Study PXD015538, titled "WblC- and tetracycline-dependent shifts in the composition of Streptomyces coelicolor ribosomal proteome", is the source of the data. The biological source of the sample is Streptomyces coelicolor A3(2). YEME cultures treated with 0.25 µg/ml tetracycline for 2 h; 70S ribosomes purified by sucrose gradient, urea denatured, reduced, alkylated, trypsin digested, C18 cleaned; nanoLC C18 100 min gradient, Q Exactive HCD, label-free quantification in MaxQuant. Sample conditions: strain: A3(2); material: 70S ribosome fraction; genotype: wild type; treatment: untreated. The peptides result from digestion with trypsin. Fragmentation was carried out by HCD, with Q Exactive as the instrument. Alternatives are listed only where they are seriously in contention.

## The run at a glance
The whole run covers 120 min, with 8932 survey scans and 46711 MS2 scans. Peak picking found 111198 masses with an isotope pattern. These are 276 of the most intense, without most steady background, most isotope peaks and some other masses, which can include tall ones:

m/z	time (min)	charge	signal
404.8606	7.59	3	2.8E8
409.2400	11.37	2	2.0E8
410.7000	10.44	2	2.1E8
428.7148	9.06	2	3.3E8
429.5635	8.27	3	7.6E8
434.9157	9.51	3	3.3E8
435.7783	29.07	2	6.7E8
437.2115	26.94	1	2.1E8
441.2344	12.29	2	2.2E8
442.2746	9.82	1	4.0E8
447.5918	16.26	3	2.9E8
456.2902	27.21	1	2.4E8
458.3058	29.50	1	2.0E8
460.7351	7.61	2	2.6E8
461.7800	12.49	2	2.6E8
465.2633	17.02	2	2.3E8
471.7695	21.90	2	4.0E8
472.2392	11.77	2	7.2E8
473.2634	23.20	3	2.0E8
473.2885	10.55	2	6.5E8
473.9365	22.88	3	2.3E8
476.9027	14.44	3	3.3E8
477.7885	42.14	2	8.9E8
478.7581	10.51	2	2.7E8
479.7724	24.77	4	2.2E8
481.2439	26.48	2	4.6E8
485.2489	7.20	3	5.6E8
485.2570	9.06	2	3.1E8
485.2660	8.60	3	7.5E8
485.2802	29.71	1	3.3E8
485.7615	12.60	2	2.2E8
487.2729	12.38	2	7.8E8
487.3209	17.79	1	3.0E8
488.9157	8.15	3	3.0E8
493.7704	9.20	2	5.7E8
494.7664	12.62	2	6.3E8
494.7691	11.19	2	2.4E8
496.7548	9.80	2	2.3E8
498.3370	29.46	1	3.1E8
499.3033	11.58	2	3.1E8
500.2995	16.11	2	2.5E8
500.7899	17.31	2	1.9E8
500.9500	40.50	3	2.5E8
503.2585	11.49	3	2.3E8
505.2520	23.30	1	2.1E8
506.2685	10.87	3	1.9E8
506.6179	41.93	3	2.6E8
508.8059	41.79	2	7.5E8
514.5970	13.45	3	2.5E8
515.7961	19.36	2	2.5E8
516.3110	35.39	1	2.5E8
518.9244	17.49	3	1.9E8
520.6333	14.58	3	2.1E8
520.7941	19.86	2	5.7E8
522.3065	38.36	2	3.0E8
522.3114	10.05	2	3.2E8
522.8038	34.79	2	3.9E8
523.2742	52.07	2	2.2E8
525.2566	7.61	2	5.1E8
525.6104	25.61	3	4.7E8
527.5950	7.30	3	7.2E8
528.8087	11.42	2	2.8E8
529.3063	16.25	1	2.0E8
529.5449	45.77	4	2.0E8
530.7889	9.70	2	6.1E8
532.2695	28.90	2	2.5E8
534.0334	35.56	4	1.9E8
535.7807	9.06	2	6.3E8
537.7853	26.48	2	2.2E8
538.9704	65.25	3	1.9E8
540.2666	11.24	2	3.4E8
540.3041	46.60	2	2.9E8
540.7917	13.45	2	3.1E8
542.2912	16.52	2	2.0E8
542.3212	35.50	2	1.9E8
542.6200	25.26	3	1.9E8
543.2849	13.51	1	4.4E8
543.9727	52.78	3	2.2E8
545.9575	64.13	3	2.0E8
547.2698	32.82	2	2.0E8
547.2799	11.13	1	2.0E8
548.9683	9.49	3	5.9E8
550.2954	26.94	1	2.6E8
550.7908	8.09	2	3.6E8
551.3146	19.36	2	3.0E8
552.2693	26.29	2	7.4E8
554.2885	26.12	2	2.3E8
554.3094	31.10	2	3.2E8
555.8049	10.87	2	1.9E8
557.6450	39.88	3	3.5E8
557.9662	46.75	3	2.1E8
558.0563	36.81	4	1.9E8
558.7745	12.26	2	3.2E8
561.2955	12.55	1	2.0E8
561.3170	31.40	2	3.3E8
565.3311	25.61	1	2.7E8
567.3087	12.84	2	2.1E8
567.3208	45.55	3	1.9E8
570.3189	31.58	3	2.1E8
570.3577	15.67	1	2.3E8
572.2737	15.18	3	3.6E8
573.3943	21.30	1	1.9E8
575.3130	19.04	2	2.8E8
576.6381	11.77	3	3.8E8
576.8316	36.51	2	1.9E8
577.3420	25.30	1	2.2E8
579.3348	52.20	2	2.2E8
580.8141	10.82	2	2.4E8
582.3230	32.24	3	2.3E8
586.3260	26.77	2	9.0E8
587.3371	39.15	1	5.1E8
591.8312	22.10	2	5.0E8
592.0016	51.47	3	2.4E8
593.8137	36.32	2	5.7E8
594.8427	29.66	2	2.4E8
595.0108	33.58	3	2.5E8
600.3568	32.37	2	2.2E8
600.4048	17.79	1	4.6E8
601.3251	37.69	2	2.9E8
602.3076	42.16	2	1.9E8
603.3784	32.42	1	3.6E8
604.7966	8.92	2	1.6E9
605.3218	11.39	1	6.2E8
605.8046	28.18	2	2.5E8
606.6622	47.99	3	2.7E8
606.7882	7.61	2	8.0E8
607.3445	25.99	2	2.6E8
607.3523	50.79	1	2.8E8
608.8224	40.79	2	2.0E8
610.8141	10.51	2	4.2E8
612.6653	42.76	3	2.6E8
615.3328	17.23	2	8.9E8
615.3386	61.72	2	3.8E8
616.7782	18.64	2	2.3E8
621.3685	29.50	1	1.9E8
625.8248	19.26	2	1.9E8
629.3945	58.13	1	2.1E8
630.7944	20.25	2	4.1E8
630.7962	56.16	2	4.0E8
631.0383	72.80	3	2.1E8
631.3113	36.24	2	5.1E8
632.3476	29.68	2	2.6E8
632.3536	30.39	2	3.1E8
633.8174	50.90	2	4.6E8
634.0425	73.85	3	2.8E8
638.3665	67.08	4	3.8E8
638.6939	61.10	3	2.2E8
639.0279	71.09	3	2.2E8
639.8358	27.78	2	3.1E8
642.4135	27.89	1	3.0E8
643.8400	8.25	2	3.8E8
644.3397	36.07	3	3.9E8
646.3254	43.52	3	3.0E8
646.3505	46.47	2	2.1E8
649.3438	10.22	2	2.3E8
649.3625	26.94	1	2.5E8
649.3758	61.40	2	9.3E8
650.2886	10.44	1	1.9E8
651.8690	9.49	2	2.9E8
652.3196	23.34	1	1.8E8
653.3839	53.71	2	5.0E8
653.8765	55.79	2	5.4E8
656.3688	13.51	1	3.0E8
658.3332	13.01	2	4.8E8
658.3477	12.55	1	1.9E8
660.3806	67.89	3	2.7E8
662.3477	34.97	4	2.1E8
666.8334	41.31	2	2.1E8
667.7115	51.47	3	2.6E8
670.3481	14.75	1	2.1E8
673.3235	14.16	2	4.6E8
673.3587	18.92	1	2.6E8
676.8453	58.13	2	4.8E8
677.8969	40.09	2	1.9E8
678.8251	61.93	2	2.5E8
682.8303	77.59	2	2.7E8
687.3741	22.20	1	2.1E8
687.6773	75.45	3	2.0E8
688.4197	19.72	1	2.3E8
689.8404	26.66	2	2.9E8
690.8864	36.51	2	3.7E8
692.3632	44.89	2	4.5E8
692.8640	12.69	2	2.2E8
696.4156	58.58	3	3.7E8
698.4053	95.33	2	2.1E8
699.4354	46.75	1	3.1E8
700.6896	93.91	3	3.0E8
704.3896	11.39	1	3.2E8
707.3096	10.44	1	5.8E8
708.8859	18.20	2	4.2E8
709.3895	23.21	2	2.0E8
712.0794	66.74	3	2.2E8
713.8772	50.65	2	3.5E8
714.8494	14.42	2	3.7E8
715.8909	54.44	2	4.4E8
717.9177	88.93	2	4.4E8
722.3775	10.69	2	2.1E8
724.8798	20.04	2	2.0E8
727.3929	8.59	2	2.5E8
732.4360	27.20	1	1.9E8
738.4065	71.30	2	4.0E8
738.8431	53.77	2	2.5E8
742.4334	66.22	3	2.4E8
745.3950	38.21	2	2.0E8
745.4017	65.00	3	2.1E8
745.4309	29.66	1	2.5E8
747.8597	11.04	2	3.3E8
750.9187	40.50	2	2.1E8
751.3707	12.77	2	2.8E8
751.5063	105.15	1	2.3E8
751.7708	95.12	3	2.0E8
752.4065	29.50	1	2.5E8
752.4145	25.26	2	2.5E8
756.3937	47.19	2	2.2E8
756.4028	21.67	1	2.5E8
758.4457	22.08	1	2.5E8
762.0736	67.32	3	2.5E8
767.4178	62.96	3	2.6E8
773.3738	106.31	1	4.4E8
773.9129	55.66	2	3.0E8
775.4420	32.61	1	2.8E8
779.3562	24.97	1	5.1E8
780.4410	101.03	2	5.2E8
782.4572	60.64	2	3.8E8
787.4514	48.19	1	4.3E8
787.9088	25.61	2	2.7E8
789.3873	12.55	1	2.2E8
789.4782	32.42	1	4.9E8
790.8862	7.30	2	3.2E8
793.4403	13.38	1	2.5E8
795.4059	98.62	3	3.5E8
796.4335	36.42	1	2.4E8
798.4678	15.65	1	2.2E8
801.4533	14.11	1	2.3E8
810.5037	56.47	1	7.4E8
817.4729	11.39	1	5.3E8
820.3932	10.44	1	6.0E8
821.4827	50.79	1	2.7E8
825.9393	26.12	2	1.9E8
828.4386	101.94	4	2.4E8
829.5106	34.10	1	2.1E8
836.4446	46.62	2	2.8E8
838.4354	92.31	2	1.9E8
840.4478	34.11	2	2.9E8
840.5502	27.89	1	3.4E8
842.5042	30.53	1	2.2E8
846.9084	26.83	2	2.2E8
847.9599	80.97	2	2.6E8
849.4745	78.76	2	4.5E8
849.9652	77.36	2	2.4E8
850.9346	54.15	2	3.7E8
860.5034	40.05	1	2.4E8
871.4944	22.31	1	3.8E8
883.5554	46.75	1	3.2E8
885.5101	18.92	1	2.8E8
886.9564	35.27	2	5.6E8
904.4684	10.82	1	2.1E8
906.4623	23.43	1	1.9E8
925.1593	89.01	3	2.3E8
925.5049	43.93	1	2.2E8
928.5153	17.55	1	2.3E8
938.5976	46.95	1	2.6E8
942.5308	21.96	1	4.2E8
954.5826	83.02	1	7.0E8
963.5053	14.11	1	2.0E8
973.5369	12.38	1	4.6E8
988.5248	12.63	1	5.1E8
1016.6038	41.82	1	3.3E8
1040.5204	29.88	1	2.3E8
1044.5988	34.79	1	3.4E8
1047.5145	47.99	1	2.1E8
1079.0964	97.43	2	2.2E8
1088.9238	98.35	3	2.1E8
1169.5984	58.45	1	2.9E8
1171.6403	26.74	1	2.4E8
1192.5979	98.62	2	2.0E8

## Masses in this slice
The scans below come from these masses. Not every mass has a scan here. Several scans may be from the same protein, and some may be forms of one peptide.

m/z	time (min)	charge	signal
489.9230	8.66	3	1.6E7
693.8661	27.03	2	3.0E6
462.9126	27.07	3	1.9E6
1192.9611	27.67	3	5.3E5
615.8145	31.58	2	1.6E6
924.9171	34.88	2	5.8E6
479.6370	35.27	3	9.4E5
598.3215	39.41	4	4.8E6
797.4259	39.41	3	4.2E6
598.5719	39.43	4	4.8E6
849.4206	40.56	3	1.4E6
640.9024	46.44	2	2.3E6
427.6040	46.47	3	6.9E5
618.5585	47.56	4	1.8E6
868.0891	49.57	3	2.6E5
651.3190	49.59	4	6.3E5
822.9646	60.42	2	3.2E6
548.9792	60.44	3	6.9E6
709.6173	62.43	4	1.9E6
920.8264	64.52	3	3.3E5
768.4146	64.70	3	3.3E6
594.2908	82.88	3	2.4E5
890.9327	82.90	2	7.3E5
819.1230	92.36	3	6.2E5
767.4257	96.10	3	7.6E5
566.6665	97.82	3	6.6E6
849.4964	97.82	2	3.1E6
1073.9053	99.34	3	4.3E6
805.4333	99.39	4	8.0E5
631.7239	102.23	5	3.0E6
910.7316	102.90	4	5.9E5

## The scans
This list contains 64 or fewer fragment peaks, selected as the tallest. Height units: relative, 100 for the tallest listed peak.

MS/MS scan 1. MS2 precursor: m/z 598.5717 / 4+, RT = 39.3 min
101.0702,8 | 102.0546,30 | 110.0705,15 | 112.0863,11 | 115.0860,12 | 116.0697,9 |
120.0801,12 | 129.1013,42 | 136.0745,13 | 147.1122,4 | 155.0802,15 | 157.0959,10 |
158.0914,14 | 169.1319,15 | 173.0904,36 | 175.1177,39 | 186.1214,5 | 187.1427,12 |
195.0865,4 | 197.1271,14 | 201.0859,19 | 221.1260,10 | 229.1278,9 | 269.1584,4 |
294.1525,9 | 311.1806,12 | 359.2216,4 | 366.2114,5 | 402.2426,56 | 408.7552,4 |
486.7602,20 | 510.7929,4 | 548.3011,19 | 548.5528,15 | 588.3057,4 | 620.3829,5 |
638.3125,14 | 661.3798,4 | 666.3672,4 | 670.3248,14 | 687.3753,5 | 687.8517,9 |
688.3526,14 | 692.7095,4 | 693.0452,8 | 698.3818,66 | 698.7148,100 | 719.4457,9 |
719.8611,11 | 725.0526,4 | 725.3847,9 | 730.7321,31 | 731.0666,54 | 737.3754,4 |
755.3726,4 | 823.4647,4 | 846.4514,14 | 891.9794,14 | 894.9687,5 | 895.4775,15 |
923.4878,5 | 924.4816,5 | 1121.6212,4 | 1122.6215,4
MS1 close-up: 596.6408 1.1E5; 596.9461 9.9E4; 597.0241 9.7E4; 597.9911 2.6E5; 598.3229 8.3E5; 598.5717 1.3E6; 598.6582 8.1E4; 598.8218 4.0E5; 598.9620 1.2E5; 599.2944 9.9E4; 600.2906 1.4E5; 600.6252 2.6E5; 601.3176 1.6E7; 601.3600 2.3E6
Top hit: AEPPGRPVIVVSTDREVADGVAR selected as M+1
How sure: 99%
From: RNA-binding protein (SCO2137, Q9X7Z6)
Ions assigned:
ion	m/z
y1	175.1177
y4	402.2426
y6	588.3057
y7	687.3753
y9^2+	486.7602
y12^2+	638.3125
y13^2+	687.8517
y14^2+	737.3754
y17^2+	891.9794
y20^3+	698.3818
y21^3+	730.7321
y21^4+	548.3011
b2	201.0859
y1-NH3	158.0914
y2-NH3	229.1278
a2	173.0904
internal-PGR	311.1806
internal-PGRPVI	620.3829
imm. E	102.0546
imm. R-NH3	112.0863
y21^4+ isotope	548.5528
y13^2+ isotope	688.3526
y20^3+ isotope	698.7148
y21^3+ isotope	731.0666

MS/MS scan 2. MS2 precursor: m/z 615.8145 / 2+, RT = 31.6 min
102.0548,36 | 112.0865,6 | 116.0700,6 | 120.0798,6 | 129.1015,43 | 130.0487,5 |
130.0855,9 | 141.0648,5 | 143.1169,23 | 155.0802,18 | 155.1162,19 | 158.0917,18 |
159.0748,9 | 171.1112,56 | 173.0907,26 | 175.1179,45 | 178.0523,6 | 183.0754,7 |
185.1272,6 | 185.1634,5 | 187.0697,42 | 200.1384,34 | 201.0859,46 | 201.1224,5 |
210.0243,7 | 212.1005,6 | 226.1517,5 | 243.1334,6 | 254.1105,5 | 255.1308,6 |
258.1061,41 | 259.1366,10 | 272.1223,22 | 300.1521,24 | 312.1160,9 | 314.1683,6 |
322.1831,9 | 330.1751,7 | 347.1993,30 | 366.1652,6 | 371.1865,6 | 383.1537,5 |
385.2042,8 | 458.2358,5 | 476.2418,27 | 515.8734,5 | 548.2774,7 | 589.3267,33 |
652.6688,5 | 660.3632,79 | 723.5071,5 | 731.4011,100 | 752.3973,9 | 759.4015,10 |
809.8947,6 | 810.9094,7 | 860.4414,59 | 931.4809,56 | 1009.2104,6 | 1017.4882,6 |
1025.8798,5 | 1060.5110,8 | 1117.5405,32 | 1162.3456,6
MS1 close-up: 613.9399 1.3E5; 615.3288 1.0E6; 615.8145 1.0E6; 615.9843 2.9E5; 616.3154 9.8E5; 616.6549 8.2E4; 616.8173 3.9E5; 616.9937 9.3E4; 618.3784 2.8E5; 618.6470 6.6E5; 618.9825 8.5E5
Top hit: LGEAEAALEATR
How sure: 99%
From: RNA-binding protein (SCO2137, Q9X7Z6)
Ions assigned:
ion	m/z
y1	175.1179
y3	347.1993
y4	476.2418
y5	589.3267
y6	660.3632
y7	731.4011
y8	860.4414
y9	931.4809
y10	1060.5110
y11	1117.5405
b2	171.1112
b3	300.1521
b4	371.1865
y1-NH3	158.0917
y2-NH3	259.1366
y3-NH3	330.1751
y4-H2O	458.2358
a2	143.1169
internal-AT-H2O	155.0802
internal-GE-CO	159.0748
internal-AT	173.0907
internal-EA-H2O	183.0754
internal-AL	185.1272
internal-GE	187.0697
internal-EA	201.0859
internal-LE	243.1334
internal-AEA-H2O	254.1105
internal-GEA	258.1061
internal-AEA	272.1223
internal-ALE	314.1683
internal-EAAL	385.2042
imm. E	102.0548
imm. R-NH3	112.0865

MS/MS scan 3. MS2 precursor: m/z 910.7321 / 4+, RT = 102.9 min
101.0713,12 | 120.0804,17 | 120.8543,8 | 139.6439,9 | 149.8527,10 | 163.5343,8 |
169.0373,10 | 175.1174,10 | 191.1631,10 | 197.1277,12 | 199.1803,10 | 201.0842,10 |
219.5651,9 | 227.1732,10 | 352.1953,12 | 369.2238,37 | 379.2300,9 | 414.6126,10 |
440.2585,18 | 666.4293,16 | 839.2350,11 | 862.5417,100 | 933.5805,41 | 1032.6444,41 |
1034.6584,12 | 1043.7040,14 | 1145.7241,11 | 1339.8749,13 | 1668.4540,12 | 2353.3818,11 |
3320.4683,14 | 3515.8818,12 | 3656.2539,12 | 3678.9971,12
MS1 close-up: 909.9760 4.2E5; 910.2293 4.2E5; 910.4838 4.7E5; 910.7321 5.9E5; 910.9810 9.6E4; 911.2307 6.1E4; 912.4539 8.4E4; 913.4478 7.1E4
Top hit: LLGQLSQLAAQTGAEMTC[Carbamidomethyl]VFDGAELVAPVLLAPPR selected as M+3
How sure: 90%
From: RNA-binding protein (SCO2137, Q9X7Z6)
Ions assigned:
ion	m/z
y1	175.1174
y3	369.2238
y4	440.2585
y6	666.4293
y8	862.5417
y9	933.5805
y10	1032.6444
y11	1145.7241
b2	227.1732
y3-NH3	352.1953
a2	199.1803
internal-PV	197.1277
internal-AE	201.0842
internal-LAPP	379.2300
imm. Q	101.0713
imm. F	120.0804

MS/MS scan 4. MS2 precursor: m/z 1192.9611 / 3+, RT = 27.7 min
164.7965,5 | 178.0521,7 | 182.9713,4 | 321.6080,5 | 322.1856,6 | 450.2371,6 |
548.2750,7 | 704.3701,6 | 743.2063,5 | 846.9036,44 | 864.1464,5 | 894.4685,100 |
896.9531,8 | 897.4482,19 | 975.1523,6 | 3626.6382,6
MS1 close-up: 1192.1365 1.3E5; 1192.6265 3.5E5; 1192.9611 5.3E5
Top hit: none found

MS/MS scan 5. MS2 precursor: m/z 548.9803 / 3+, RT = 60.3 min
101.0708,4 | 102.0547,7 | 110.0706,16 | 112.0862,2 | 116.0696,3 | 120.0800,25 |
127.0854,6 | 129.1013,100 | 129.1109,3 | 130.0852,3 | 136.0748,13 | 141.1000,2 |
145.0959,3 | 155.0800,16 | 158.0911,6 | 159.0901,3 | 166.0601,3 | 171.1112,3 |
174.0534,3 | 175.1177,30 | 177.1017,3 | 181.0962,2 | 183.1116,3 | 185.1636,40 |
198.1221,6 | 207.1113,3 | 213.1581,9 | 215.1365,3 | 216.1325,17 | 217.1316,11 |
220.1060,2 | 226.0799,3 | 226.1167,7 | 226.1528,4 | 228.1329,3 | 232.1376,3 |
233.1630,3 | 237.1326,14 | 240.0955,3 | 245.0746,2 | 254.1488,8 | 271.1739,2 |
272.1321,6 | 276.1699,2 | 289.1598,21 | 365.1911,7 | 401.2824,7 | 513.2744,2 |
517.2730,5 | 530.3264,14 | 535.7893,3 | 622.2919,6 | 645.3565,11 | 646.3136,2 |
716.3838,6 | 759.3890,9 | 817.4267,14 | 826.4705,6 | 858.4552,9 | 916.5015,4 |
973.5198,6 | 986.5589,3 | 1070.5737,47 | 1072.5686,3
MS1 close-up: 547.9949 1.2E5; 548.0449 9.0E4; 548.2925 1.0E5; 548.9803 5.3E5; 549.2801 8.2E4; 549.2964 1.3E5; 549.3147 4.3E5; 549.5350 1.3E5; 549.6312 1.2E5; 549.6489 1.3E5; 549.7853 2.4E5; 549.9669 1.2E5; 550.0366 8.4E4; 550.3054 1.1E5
Top hit: VLFSKPGVTADELIR
How sure: 99%
From: RNA-binding protein (SCO2137, Q9X7Z6)
Ions assigned:
ion	m/z
y1	175.1177
y3	401.2824
y4	530.3264
y5	645.3565
y6	716.3838
y7	817.4267
y8	916.5015
y9	973.5198
y10	1070.5737
y10^2+	535.7893
b2	213.1581
y1-NH3	158.0911
y2-NH3	271.1739
a2	185.1636
internal-PGV	254.1488
imm. E	102.0547
imm. R-NH3	112.0862
imm. F	120.0800
imm. R	129.1109
Probable second peptide in the scan: VHQQEVNEPFKVLELDNR, charge 4, m/z 549.28; its peaks: b2 237.1326, y2 289.1598, b3 365.1911, b5 622.2919, y5 646.3136, y6 759.3890, y7 858.4552, y8 986.5589

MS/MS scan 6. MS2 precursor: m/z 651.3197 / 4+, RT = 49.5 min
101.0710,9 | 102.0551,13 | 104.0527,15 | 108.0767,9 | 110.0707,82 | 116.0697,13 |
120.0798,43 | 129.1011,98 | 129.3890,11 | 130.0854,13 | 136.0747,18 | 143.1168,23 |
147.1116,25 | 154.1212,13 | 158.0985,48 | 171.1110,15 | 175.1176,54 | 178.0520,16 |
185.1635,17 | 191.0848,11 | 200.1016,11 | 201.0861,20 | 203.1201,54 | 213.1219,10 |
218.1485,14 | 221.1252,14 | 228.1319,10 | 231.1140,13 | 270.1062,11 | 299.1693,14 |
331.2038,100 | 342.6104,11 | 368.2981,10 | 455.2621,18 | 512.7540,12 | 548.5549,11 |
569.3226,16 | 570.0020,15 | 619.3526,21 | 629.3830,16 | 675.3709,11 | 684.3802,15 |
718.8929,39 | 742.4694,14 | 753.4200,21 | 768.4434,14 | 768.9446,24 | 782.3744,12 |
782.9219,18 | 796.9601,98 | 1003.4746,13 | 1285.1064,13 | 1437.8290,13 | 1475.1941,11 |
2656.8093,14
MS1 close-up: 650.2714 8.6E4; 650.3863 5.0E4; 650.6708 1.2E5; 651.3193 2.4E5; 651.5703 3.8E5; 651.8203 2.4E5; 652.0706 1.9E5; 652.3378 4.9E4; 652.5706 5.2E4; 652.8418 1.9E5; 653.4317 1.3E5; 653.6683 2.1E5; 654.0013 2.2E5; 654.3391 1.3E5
Top hit: MVETHGGGPGDGAAEVLDRPLPDGVR
How sure: 90%
From: RNA-binding protein (SCO2137, Q9X7Z6)
Ions assigned:
ion	m/z
y1	175.1176
y3	331.2038
y7	753.4200
y8^2+	455.2621
y10^2+	569.3226
y13^2+	718.8929
y15^2+	782.9219
b2	231.1140
a2	203.1201
internal-GAA	200.1016
internal-PGD	270.1062
imm. E	102.0551
imm. M	104.0527
imm. H	110.0707

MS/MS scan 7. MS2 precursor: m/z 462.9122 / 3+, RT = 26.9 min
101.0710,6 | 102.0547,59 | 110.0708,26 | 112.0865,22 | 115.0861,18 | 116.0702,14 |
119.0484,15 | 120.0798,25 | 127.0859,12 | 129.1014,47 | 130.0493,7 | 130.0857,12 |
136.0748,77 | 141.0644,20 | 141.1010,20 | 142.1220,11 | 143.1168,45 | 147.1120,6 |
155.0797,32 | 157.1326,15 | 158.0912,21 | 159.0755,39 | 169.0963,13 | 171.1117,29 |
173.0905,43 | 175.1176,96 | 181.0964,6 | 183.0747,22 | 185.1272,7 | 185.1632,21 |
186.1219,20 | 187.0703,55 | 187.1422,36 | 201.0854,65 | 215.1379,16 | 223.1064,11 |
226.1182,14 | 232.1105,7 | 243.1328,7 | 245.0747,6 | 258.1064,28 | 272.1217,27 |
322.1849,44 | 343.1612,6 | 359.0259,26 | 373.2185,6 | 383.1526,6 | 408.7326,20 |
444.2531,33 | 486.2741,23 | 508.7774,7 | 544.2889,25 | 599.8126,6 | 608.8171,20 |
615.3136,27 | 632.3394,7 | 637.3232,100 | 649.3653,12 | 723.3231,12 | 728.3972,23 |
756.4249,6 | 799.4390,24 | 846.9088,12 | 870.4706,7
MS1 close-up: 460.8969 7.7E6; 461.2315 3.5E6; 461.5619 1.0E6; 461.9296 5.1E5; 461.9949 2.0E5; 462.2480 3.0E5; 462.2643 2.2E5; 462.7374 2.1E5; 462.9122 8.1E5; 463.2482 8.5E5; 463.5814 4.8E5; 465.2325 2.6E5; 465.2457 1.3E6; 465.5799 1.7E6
Relative to scan 2, this peptide measures about 156.10 Da heavier. The peaks in common include scan 2's b2 and y1. Moved by the same mass: that scan's y4 to 632.3394 (y5 here).
Top hit: LGEAEAALEATRR
How sure: 99%
From: RNA-binding protein (SCO2137, Q9X7Z6)
Ions assigned:
ion	m/z
y1	175.1176
y5	632.3394
y6^2+	373.2185
y7^2+	408.7326
y8^2+	444.2531
y9^2+	508.7774
y10^2+	544.2889
y11^2+	608.8171
y12^2+	637.3232
b2	171.1117
y1-NH3	158.0912
y4-NH3	486.2741
y5-NH3	615.3136
y6-NH3	728.3972
y7-NH3	799.4390
y8-NH3	870.4706
y11-H2O^2+	599.8126
a2	143.1168
internal-GEA	258.1064
internal-AEA	272.1217
internal-AEAA	343.1612
imm. E	102.0547
imm. R-NH3	112.0865

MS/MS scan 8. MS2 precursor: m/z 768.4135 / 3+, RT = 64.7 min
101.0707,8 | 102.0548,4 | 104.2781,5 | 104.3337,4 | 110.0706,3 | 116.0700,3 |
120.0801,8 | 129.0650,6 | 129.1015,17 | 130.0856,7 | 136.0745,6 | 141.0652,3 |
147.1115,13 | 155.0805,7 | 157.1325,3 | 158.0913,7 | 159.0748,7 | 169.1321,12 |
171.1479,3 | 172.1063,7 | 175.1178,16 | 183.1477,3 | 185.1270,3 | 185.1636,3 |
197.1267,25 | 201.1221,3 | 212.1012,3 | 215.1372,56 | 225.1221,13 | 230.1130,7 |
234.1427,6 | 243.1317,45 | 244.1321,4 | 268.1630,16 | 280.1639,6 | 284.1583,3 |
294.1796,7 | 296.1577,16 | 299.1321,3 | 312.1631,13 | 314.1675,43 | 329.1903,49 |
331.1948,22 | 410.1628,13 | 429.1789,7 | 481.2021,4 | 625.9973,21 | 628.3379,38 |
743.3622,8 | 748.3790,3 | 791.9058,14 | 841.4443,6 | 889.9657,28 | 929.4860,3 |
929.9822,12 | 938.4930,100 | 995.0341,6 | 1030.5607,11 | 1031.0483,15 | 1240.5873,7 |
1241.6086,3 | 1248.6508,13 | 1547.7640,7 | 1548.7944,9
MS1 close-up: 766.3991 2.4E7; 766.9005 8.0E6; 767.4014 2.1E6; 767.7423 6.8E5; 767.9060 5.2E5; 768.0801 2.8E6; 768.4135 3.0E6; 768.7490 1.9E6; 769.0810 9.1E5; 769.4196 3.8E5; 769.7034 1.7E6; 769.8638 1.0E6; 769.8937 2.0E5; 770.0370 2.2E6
Top hit: ELALPPVSVRPAETVDAVEPGR selected as M+1
How sure: 90%
From: RNA-binding protein (SCO2137, Q9X7Z6)
Ions assigned:
ion	m/z
y1	175.1178
y3	329.1903
y6	628.3379
y7	743.3622
y15^2+	791.9058
y16^2+	841.4443
y17^2+	889.9657
y18^2+	938.4930
y19^2+	995.0341
y20^2+	1030.5607
b2	243.1317
b3	314.1675
y1-NH3	158.0913
y3-NH3	312.1631
y18-H2O^2+	929.4860
y18-NH3^2+	929.9822
b2-H2O	225.1221
b3-H2O	296.1577
a1	102.0548
a2	215.1372
internal-PG	155.0805
internal-LA-CO	157.1325
internal-PV-CO	169.1321
internal-LA	185.1270
internal-PV	197.1267
internal-TV	201.1221
internal-PVS	284.1583
internal-PPV	294.1796

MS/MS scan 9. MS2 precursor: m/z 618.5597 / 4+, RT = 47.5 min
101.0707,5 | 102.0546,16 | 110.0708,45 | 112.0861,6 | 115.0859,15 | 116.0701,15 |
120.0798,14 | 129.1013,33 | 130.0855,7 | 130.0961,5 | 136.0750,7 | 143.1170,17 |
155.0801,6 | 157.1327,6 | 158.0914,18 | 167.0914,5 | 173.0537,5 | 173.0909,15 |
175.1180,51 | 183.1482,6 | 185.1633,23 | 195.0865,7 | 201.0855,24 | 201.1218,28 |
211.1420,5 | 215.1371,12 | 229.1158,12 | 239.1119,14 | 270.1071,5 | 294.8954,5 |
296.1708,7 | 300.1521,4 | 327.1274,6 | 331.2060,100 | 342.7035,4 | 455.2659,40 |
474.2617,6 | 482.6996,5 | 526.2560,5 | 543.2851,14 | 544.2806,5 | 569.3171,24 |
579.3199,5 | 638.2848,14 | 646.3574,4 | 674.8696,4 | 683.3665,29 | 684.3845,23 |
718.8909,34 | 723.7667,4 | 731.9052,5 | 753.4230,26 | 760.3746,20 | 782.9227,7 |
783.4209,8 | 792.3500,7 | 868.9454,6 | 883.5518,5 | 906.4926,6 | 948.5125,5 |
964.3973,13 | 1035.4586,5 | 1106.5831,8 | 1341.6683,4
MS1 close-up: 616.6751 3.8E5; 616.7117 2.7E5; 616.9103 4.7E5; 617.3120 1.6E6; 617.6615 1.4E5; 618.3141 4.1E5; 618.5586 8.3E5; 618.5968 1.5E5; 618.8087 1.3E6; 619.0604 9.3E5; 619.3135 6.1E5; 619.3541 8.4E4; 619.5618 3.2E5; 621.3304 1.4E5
Compared with scan 6, the neutral mass is about 131.04 Da lighter. Shared peaks include that scan's y1, y3, y7, y8^2+, y10^2+, y13^2+ and y15^2+.
Top hit: VETHGGGPGDGAAEVLDRPLPDGVR
How sure: 99%
From: RNA-binding protein (SCO2137, Q9X7Z6)
Ions assigned:
ion	m/z
y1	175.1180
y3	331.2060
y5	543.2851
y7	753.4230
y8^2+	455.2659
y10^2+	569.3171
y12^2+	683.3665
y13^2+	718.8909
y15^2+	782.9227
y17^2+	868.9454
b2	229.1158
b7	638.2848
b9	792.3500
b11	964.3973
b11^2+	482.6996
b12	1035.4586
y1-NH3	158.0914
y5-NH3	526.2560
y12-NH3^2+	674.8696
a2	201.1218
internal-GP	155.0801
internal-HG-CO	167.0914
internal-GD	173.0537
internal-AE-CO	173.0909
internal-PL-CO	183.1482
internal-HG	195.0865
internal-AE	201.0855
internal-PL	211.1420
internal-TH	239.1119
internal-PGD	270.1071
internal-AEV	300.1521
internal-GPGD	327.1274
imm. E	102.0546
imm. H	110.0708
imm. R-NH3	112.0861
y15^2+ isotope	783.4209

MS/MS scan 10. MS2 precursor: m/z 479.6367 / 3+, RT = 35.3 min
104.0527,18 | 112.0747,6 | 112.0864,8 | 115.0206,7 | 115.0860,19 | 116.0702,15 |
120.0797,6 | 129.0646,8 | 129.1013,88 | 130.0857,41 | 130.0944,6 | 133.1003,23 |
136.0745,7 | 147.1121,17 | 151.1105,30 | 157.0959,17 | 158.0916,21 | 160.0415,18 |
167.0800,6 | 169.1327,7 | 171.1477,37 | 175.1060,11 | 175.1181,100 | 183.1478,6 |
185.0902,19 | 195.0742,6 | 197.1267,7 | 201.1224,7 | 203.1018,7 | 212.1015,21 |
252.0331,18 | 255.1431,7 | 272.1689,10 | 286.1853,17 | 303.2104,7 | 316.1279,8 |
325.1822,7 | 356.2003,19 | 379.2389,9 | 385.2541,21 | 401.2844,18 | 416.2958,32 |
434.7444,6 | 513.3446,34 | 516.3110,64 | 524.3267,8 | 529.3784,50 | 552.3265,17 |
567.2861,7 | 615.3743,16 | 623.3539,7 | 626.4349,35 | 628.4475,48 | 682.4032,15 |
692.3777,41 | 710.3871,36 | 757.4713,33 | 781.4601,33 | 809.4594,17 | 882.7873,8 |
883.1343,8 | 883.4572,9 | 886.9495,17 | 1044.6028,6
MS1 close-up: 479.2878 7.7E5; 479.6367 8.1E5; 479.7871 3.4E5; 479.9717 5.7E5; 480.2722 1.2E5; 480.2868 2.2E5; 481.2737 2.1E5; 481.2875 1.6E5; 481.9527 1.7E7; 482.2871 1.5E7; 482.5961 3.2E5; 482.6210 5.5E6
Top hit: AGARPVASVVLLKR
How sure: 99%
From: RNA-binding protein (SCO2137, Q9X7Z6)
Ions assigned:
ion	m/z
y1	175.1181
y2	303.2104
y3	416.2958
y4	529.3784
y5	628.4475
b2	129.0646
b4	356.2003
b6	552.3265
b7	623.3539
b8	710.3871
b9	809.4594
y1-NH3	158.0916
y2-NH3	286.1853
b8-H2O	692.3777
a6	524.3267
a9	781.4601
imm. R-NH3	112.0864

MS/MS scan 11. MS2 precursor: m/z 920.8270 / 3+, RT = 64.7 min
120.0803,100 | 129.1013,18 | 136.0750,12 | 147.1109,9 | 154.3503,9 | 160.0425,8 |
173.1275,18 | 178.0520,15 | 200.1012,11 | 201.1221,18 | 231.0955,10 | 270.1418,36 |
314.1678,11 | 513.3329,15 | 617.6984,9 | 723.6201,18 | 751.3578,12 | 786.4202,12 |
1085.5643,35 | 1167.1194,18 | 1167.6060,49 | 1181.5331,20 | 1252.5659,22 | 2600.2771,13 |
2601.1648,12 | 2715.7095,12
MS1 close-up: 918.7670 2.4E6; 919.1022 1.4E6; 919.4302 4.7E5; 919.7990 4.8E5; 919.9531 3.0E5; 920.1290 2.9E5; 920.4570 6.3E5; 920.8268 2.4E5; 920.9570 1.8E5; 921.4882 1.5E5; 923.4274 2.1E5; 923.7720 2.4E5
Top hit: ELALPPVSVRPAETVDAVEPGRMTPK selected as M+1
How sure: 60%
From: RNA-binding protein (SCO2137, Q9X7Z6), if the peptide is right
Ions assigned:
ion	m/z
y1	147.1109
y7	786.4202
y10	1085.5643
b3	314.1678
y1-H2O	129.1013

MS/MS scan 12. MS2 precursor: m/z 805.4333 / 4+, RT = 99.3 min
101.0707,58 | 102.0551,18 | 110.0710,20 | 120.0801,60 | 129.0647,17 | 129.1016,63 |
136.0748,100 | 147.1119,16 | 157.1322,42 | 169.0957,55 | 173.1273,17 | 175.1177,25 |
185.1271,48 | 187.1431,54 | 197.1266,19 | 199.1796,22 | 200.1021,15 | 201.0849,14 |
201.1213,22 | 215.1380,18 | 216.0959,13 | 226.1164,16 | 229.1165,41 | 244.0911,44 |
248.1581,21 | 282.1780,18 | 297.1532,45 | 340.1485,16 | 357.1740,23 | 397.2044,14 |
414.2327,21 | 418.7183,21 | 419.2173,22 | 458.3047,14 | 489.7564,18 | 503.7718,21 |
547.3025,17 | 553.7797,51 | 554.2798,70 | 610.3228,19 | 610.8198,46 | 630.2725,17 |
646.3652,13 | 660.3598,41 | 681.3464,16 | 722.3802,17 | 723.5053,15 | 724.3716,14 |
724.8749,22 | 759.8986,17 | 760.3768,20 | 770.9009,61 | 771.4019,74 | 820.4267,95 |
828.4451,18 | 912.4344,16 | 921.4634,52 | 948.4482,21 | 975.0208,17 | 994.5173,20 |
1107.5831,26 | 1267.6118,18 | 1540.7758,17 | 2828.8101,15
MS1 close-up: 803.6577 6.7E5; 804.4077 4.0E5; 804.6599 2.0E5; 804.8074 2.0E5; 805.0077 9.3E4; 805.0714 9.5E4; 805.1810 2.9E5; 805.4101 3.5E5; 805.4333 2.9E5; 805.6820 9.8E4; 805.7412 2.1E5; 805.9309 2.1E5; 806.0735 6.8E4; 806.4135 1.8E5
Top hit: ALSENDPAILDQLLALPQAHLVVDGYNVTK selected as M+1
How sure: 90%
From: RNA-binding protein (SCO2137, Q9X7Z6)
Ions assigned:
ion	m/z
y1	147.1119
y2	248.1581
y6	681.3464
y9	994.5173
y10	1107.5831
y13^2+	722.3802
y14	1540.7758
y14^2+	770.9009
b2	185.1271
b6	630.2725
b12	1267.6118
y1-H2O	129.1016
a2	157.1322
internal-PAI	282.1780
internal-PQA	297.1532
internal-LDQ	357.1740
internal-DPAI	397.2044
internal-PQAHLV	646.3652
imm. Q	101.0707
imm. E	102.0551
imm. H	110.0710
imm. Y	136.0748
y14^2+ isotope	771.4019

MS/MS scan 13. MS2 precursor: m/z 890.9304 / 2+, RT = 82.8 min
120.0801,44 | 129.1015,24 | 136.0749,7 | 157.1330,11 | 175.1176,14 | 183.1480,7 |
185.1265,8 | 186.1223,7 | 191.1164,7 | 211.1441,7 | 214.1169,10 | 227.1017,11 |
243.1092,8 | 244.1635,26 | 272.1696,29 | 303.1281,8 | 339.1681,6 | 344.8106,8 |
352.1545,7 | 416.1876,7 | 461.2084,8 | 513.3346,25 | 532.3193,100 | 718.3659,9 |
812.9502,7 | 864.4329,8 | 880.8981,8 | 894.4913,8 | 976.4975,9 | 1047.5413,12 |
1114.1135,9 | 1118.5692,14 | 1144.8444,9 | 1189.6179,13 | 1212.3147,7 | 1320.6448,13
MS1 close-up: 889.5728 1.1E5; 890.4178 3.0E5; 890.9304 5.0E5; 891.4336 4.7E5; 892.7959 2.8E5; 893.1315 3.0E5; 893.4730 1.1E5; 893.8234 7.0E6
Top hit: FAGNAMAAAVETDPLFR
How sure: 90%
From: RNA-binding protein (SCO2137, Q9X7Z6)
Ions assigned:
ion	m/z
y1	175.1176
y4	532.3193
y8	976.4975
y9	1047.5413
y10	1118.5692
y11	1189.6179
y12	1320.6448
b5	461.2084
a2	191.1164
internal-AAA	214.1169
imm. F	120.0801

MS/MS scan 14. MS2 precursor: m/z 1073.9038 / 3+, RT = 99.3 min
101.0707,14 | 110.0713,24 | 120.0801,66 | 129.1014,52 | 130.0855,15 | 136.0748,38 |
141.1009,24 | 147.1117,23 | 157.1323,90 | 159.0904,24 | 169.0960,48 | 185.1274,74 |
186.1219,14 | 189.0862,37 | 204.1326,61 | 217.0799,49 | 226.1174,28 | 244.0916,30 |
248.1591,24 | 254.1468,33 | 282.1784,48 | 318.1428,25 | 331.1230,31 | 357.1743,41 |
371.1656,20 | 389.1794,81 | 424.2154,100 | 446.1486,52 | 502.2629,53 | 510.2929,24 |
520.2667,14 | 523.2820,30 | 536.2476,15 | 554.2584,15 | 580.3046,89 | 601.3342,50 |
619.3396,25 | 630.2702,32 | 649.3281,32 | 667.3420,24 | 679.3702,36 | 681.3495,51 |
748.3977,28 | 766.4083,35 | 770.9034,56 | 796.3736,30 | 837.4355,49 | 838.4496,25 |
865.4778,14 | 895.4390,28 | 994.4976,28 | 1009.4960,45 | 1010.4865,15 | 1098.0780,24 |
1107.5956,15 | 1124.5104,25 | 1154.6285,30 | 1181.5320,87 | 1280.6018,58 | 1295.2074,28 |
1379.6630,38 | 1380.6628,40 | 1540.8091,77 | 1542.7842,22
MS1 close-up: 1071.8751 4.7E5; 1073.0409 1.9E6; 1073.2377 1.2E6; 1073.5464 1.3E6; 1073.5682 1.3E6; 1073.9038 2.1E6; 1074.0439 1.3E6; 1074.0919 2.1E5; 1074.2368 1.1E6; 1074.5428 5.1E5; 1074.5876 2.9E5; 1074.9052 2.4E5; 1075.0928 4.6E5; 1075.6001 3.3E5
Top hit: ALSENDPAILDQ[Deamidated]LLALPQAHLVVDGYNVTK selected as M+1
How sure: 85%
Other possibilities: ALSENDPAILDQLLALPQAHLVVDGYNVTK selected as M+2 (5%)
A deamidated peptide is hard to tell from a heavier isotope of the unmodified one.
From: RNA-binding protein (SCO2137, Q9X7Z6)
Ions assigned (first sequence):
ion	m/z
y1	147.1117
y2	248.1591
y6	681.3495
y7	796.3736
y8	895.4390
y9	994.4976
y10	1107.5956
y14	1540.8091
y14^2+	770.9034
y20^2+	1098.0780
y21^2+	1154.6285
y24^2+	1295.2074
b2	185.1274
b6	630.2702
y1-H2O	129.1014
y1-NH3	130.0855
b3-H2O	254.1468
a2	157.1323
internal-PAI	282.1784
internal-SEN	331.1230
internal-SEND	446.1486
imm. Q	101.0707
imm. H	110.0713
imm. Y	136.0748

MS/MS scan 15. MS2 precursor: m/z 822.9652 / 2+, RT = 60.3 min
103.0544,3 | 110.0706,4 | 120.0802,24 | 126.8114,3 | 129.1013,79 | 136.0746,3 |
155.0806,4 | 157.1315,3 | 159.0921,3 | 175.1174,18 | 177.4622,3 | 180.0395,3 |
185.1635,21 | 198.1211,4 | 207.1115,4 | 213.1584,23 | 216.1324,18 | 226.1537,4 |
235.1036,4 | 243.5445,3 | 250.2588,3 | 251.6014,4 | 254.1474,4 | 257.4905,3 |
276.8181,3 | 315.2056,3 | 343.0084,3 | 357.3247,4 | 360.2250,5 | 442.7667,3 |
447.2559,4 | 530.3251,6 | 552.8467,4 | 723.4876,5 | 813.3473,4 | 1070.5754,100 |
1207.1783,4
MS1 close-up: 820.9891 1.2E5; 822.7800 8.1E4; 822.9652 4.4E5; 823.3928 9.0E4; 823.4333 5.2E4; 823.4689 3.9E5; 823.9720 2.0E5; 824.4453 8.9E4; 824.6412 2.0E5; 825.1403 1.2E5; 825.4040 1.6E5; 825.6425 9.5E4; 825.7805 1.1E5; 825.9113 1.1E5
Same neutral mass as scan 5, at another charge and at about the same time. Recurring here: that scan's b2, y1, y4 and y10.
Top hit: VLFSKPGVTADELIR
How sure: 90%
From: RNA-binding protein (SCO2137, Q9X7Z6)
Ions assigned:
ion	m/z
y1	175.1174
y4	530.3251
y10	1070.5754
b2	213.1584
b3	360.2250
b4	447.2559
a2	185.1635
internal-PG	155.0806
internal-SK-H2O	198.1211
internal-FS-CO	207.1115
internal-SK	216.1324
internal-KP	226.1537
internal-FS	235.1036
internal-PGV	254.1474
imm. F	120.0802

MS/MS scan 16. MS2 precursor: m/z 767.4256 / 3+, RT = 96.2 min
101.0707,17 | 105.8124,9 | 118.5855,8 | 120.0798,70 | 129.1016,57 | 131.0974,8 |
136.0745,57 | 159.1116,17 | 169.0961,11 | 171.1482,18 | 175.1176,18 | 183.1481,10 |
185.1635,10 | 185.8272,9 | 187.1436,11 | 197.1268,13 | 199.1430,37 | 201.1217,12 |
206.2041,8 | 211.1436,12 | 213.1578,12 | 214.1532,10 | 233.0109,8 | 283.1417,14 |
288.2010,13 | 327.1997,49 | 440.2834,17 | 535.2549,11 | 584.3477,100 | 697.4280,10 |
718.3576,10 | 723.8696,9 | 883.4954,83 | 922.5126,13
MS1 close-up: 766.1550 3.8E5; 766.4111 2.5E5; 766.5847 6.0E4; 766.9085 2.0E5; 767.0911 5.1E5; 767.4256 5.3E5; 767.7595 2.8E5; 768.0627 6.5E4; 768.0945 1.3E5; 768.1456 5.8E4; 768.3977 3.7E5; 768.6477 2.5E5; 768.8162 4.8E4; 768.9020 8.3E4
Top hit: VVQIVSDGFGSLTLGELPAQLR selected as M+1
How sure: 90%
From: RNA-binding protein (SCO2137, Q9X7Z6)
Ions assigned:
ion	m/z
y1	175.1176
y2	288.2010
y5	584.3477
y6	697.4280
y8	883.4954
b2	199.1430
b3	327.1997
b4	440.2834
a2	171.1482
internal-PA	169.0961
internal-LP-CO	183.1481
internal-IV-CO	185.1635
internal-SL	201.1217
internal-LP	211.1436
internal-IV	213.1578
imm. Q	101.0707
imm. F	120.0798

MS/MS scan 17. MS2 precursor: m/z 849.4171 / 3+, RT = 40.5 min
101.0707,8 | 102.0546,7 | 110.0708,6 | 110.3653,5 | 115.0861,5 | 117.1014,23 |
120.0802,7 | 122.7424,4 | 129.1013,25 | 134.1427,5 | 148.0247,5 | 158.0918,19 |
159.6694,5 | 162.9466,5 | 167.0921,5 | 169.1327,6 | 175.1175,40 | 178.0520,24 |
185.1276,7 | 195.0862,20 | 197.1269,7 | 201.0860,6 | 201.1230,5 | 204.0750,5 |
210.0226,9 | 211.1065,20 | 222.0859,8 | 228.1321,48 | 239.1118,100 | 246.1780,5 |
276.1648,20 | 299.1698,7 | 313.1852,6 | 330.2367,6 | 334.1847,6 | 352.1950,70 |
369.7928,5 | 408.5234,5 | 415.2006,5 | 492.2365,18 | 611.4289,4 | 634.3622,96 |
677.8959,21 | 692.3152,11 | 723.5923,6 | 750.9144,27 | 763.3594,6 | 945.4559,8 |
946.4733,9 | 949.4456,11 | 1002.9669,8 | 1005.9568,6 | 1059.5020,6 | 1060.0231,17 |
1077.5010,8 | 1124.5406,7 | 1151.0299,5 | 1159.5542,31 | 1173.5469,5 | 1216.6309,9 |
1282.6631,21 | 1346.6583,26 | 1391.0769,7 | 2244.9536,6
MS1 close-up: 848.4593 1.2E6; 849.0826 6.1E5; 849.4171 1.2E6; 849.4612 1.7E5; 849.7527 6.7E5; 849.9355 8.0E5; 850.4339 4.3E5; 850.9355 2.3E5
Top hit: VQAELDAVRAEGQTQVSAAESETR selected as M+1
How sure: 90%
From: RNA-binding protein (SCO2137, Q9X7Z6)
Ions assigned:
ion	m/z
y1	175.1175
y2	276.1648
y4	492.2365
y6	692.3152
y7	763.3594
y9	949.4456
y10	1077.5010
y18^2+	945.4559
y19^2+	1002.9669
y22^2+	1159.5542
b2	228.1321
b3	299.1698
y1-NH3	158.0918
y10-H2O	1059.5020
y22-NH3^2+	1151.0299
b2-NH3	211.1065
imm. Q	101.0707
imm. E	102.0546

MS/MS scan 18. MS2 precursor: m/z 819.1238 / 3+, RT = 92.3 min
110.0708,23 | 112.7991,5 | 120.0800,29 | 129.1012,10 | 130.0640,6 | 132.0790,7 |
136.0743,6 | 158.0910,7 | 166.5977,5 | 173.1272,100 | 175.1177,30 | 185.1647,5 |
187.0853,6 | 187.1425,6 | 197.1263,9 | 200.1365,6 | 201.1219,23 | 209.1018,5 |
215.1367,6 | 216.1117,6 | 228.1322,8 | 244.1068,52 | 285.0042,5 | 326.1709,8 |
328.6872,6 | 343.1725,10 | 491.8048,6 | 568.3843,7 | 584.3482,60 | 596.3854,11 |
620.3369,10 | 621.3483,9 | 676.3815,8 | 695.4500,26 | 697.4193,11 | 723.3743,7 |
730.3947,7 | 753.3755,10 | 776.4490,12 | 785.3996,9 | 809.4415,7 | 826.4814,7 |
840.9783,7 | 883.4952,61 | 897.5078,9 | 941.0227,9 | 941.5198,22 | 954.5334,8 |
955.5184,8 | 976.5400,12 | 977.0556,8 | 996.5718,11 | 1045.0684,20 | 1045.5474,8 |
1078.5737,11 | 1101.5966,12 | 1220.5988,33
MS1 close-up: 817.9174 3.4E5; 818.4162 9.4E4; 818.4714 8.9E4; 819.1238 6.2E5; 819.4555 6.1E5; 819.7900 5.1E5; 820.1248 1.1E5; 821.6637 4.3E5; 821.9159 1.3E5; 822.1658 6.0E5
Top hit: RVVQIVSDGFGSLTLGELPAQLR
How sure: 90%
From: RNA-binding protein (SCO2137, Q9X7Z6)
Ions assigned:
ion	m/z
y1	175.1177
y5	584.3482
y7	826.4814
y8	883.4952
y9	996.5718
b5	596.3854
b6	695.4500
b8	897.5078
b9	954.5334
b10	1101.5966
b14^2+	730.3947
y1-NH3	158.0910
y7-NH3	809.4415
b2-NH3^2+	120.0800

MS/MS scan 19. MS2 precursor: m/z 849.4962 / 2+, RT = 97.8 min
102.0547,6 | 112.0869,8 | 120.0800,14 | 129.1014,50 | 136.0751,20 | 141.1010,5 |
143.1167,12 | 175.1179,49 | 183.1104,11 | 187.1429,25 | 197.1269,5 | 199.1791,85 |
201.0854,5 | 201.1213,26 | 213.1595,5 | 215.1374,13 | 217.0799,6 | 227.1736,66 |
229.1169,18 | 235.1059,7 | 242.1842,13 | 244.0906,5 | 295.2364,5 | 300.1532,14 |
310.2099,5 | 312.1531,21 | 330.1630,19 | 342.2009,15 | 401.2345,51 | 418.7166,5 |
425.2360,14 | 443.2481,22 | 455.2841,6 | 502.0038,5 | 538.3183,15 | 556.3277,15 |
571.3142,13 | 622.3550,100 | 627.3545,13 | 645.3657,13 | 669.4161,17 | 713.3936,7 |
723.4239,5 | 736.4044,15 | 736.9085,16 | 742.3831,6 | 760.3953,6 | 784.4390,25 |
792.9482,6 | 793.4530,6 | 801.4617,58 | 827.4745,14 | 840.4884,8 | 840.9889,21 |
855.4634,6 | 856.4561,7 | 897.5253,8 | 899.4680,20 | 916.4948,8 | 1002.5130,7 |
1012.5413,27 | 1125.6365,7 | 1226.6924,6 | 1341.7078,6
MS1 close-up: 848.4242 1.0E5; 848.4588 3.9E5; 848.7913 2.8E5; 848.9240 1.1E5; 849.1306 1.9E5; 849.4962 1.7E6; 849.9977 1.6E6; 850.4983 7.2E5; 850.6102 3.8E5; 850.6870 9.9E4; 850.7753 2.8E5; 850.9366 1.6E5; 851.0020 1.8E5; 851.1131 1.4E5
Top hit: LLLDTLLDATQGLRR
How sure: 99%
From: RNA-binding protein (SCO2137, Q9X7Z6)
Ions assigned:
ion	m/z
y1	175.1179
y7	801.4617
y7^2+	401.2345
y8	916.4948
y11^2+	622.3550
y13^2+	736.4044
y14^2+	792.9482
b2	227.1736
b4	455.2841
b5	556.3277
b6	669.4161
b8	897.5253
y6-NH3	713.3936
y7-NH3	784.4390
y8-NH3	899.4680
y9-NH3	1012.5413
y10-NH3	1125.6365
y11-NH3	1226.6924
y12-NH3	1341.7078
b5-H2O	538.3183
a2	199.1791
prec-H2O^2+	840.4884
prec-NH3^2+	840.9889
internal-TL-CO	187.1429
internal-TL-H2O	197.1269
internal-LD-CO	201.1213
internal-TL	215.1374
internal-DT	217.0799
internal-LD	229.1169
internal-LDA	300.1532
internal-LDT-H2O	312.1531
internal-LDT	330.1630
internal-LLD	342.2009
internal-LLDT	443.2481
imm. R-NH3	112.0869
y13^2+ isotope	736.9085
y14^2+ isotope	793.4530

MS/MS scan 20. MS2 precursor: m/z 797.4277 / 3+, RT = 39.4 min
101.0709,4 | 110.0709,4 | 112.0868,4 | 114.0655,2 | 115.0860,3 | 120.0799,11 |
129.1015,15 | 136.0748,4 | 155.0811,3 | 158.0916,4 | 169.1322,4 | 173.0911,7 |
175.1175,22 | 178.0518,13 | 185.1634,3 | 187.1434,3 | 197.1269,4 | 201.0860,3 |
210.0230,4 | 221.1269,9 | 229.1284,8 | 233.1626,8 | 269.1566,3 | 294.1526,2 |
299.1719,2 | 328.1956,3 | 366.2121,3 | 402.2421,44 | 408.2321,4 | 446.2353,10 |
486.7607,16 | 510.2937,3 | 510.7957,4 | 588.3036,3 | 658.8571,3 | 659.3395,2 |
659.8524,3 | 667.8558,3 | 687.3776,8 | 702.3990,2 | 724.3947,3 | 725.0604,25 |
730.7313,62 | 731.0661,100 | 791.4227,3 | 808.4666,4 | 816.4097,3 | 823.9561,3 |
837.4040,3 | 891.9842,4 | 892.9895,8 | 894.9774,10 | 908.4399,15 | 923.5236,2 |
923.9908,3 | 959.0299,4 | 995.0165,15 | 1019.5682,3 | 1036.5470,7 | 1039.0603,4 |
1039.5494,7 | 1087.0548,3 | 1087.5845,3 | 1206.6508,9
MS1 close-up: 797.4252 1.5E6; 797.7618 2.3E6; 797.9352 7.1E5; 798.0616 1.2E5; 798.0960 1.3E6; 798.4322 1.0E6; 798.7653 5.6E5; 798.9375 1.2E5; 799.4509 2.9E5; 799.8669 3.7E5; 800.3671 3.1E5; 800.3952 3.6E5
Top hit: AEPPGRPVIVVSTDREVADGVAR
How sure: 90%
From: RNA-binding protein (SCO2137, Q9X7Z6)
Ions assigned:
ion	m/z
y1	175.1175
y4	402.2421
y6	588.3036
y7	687.3776
y8	816.4097
y9^2+	486.7607
y17^2+	891.9842
y21^3+	730.7313
b2	201.0860
b19^2+	995.0165
y1-NH3	158.0916
y2-NH3	229.1284
y3-NH3	328.1956
b17-H2O^2+	892.9895
a2	173.0911
prec-H2O^3+	791.4227
internal-PPGR	408.2321
imm. R-NH3	112.0868
y21^3+ isotope	731.0661

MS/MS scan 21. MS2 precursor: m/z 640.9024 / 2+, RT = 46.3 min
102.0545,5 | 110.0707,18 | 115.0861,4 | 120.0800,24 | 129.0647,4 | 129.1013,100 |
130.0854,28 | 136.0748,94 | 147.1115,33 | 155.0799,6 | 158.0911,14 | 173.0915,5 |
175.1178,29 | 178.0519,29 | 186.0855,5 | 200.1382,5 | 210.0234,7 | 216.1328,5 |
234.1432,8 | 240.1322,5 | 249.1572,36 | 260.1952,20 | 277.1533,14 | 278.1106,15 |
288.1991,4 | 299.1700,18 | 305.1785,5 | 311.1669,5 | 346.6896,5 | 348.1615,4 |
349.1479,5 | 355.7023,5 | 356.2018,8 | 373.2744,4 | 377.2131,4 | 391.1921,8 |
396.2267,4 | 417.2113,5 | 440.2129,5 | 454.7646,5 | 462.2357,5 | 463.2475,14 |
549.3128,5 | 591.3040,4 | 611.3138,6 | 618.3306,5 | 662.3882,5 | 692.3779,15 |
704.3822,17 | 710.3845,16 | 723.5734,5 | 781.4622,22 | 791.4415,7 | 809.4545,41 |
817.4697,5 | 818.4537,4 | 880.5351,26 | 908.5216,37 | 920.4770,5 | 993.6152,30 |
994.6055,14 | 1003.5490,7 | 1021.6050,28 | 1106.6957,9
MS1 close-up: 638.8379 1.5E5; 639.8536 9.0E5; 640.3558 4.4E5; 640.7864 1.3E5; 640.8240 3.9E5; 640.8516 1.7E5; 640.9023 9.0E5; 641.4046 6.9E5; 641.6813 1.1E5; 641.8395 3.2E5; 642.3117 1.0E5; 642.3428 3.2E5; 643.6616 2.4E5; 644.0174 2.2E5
Relative to scan 10, the neutral mass is about 156.10 Da lighter. The peaks in common include scan 10's b2, b4, b8 and b9. Shifted by that mass: that scan's y2 to 147.1115 (y1 here), y3 to 260.1952 (y2 here), y4 to 373.2744 (y3 here).
Top hit: AGARPVASVVLLK
How sure: 99%
From: RNA-binding protein (SCO2137, Q9X7Z6)
Ions assigned:
ion	m/z
y1	147.1115
y2	260.1952
y3	373.2744
b2	129.0647
b4	356.2018
b8	710.3845
b9	809.4545
b10	908.5216
b10^2+	454.7646
b11	1021.6050
y1-H2O	129.1013
y1-NH3	130.0854
b8-H2O	692.3779
b8-H2O^2+	346.6896
b9-H2O	791.4415
b9-H2O^2+	396.2267
a9	781.4622
a11	993.6152
Probable second peptide in the scan: IYNALLQSAASK, charge 2, m/z 639.85; its peaks: y2 234.1432, b2 277.1533, y3 305.1785, b3 391.1921, y5 463.2475, y6 591.3040, y7 704.3822, y8 817.4697

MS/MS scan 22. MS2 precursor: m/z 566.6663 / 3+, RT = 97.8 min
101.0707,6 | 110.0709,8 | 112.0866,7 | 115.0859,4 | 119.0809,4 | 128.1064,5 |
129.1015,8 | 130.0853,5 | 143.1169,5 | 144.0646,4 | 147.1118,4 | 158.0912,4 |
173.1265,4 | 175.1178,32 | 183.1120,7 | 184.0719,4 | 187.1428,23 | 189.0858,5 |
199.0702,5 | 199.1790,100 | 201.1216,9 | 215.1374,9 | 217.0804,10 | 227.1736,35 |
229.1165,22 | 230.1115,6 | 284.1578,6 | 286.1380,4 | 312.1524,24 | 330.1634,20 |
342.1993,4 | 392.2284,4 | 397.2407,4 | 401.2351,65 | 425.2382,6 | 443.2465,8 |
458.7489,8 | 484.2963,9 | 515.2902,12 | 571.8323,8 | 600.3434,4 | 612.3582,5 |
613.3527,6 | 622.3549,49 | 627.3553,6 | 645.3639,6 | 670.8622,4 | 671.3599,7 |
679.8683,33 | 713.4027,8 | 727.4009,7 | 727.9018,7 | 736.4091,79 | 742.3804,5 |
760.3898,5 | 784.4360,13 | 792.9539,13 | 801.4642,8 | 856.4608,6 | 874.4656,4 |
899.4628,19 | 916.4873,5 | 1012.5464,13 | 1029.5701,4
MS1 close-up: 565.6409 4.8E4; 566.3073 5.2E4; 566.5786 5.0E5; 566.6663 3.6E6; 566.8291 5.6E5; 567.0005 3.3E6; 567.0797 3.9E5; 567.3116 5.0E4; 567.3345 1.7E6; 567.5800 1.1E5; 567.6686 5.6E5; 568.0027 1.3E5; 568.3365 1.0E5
The same neutral mass as scan 19, in a different charge state and at about the same time. The peaks in common include that scan's b2, y1, y7, y7^2+, y8, y11^2+, y13^2+ and y14^2+.
Top hit: LLLDTLLDATQGLRR
How sure: 99%
From: RNA-binding protein (SCO2137, Q9X7Z6)
Ions assigned:
ion	m/z
y1	175.1178
y7	801.4642
y7^2+	401.2351
y8	916.4873
y8^2+	458.7489
y9	1029.5701
y9^2+	515.2902
y10^2+	571.8323
y11^2+	622.3549
y12^2+	679.8683
y13^2+	736.4091
y14^2+	792.9539
b2	227.1736
y1-NH3	158.0912
y4-NH3	484.2963
y5-NH3	612.3582
y6-NH3	713.4027
y7-NH3	784.4360
y7-H2O^2+	392.2284
y8-NH3	899.4628
y9-NH3	1012.5464
y11-H2O^2+	613.3527
y12-H2O^2+	670.8622
y12-NH3^2+	671.3599
y13-H2O^2+	727.4009
y13-NH3^2+	727.9018
a2	199.1790
internal-TL-CO	187.1428
internal-DT-CO	189.0858
internal-DT-H2O	199.0702
internal-LD-CO	201.1216
internal-TL	215.1374
internal-DT	217.0804
internal-LD	229.1165
internal-TQ	230.1115
internal-LDT-H2O	312.1524
internal-LDT	330.1634
internal-LLD	342.1993
internal-LLDT	443.2465
imm. Q	101.0707
imm. R-NH3	112.0866

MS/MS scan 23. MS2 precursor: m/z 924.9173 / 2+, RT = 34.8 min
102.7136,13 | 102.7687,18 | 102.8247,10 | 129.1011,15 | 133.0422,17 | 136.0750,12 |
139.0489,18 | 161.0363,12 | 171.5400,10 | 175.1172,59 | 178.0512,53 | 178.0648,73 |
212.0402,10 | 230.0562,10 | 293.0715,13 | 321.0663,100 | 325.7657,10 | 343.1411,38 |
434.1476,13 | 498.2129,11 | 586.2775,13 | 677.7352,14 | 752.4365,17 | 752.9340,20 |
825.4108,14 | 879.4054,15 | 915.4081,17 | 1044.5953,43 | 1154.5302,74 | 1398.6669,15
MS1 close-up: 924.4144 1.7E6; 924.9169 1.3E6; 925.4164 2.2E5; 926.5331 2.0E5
Top hit: no reliable match

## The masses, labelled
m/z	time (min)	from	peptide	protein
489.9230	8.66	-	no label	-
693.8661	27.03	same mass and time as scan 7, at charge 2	LGEAEAALEATRR	RNA-binding protein (Q9X7Z6)
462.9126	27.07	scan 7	LGEAEAALEATRR	RNA-binding protein (Q9X7Z6)
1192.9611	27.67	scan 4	no label	-
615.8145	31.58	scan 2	LGEAEAALEATR	RNA-binding protein (Q9X7Z6)
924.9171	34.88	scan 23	no label	-
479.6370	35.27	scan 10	AGARPVASVVLLKR	RNA-binding protein (Q9X7Z6)
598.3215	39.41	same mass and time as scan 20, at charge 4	AEPPGRPVIVVSTDREVADGVAR	RNA-binding protein (Q9X7Z6)
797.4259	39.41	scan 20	AEPPGRPVIVVSTDREVADGVAR	RNA-binding protein (Q9X7Z6)
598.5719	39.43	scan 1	AEPPGRPVIVVSTDREVADGVAR selected as M+1	RNA-binding protein (Q9X7Z6)
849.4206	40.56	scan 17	VQAELDAVRAEGQTQVSAAESETR selected as M+1	RNA-binding protein (Q9X7Z6)
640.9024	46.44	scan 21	AGARPVASVVLLK	RNA-binding protein (Q9X7Z6)
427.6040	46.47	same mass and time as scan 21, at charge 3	AGARPVASVVLLK	RNA-binding protein (Q9X7Z6)
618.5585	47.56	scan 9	VETHGGGPGDGAAEVLDRPLPDGVR	RNA-binding protein (Q9X7Z6)
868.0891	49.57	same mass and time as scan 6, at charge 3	MVETHGGGPGDGAAEVLDRPLPDGVR	RNA-binding protein (Q9X7Z6)
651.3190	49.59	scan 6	MVETHGGGPGDGAAEVLDRPLPDGVR	RNA-binding protein (Q9X7Z6)
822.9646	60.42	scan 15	VLFSKPGVTADELIR	RNA-binding protein (Q9X7Z6)
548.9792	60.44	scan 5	VLFSKPGVTADELIR	RNA-binding protein (Q9X7Z6)
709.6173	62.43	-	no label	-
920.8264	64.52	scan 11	ELALPPVSVRPAETVDAVEPGRMTPK selected as M+1 (uncertain)	RNA-binding protein (Q9X7Z6), if the peptide is right
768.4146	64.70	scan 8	ELALPPVSVRPAETVDAVEPGR selected as M+1	RNA-binding protein (Q9X7Z6)
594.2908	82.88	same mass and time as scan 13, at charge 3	FAGNAMAAAVETDPLFR	RNA-binding protein (Q9X7Z6)
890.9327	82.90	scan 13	FAGNAMAAAVETDPLFR	RNA-binding protein (Q9X7Z6)
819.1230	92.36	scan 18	RVVQIVSDGFGSLTLGELPAQLR	RNA-binding protein (Q9X7Z6)
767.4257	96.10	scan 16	VVQIVSDGFGSLTLGELPAQLR selected as M+1	RNA-binding protein (Q9X7Z6)
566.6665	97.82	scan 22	LLLDTLLDATQGLRR	RNA-binding protein (Q9X7Z6)
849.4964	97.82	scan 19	LLLDTLLDATQGLRR	RNA-binding protein (Q9X7Z6)
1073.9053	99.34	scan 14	ALSENDPAILDQ[Deamidated]LLALPQAHLVVDGYNVTK selected as M+1	RNA-binding protein (Q9X7Z6)
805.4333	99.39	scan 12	ALSENDPAILDQLLALPQAHLVVDGYNVTK selected as M+1	RNA-binding protein (Q9X7Z6)
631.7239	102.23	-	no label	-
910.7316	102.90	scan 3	LLGQLSQLAAQTGAEMTC[Carbamidomethyl]VFDGAELVAPVLLAPPR selected as M+3	RNA-binding protein (Q9X7Z6)

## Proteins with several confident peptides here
- Scans 1, 2, 3, 5, 6, 7, 8, 9, 10, 12, 13, 14, 15, 16, 17, 18, 19, 20, 21 and 22: 16 peptides of RNA-binding protein (SCO2137, Q9X7Z6). These scans cover residues 1-26, 28-50, 63-79, 206-229, 235-247, 262-298, 308-337, 352-386, 390-404 and 409-445 of its 447 residues. Scan 11 may belong here too.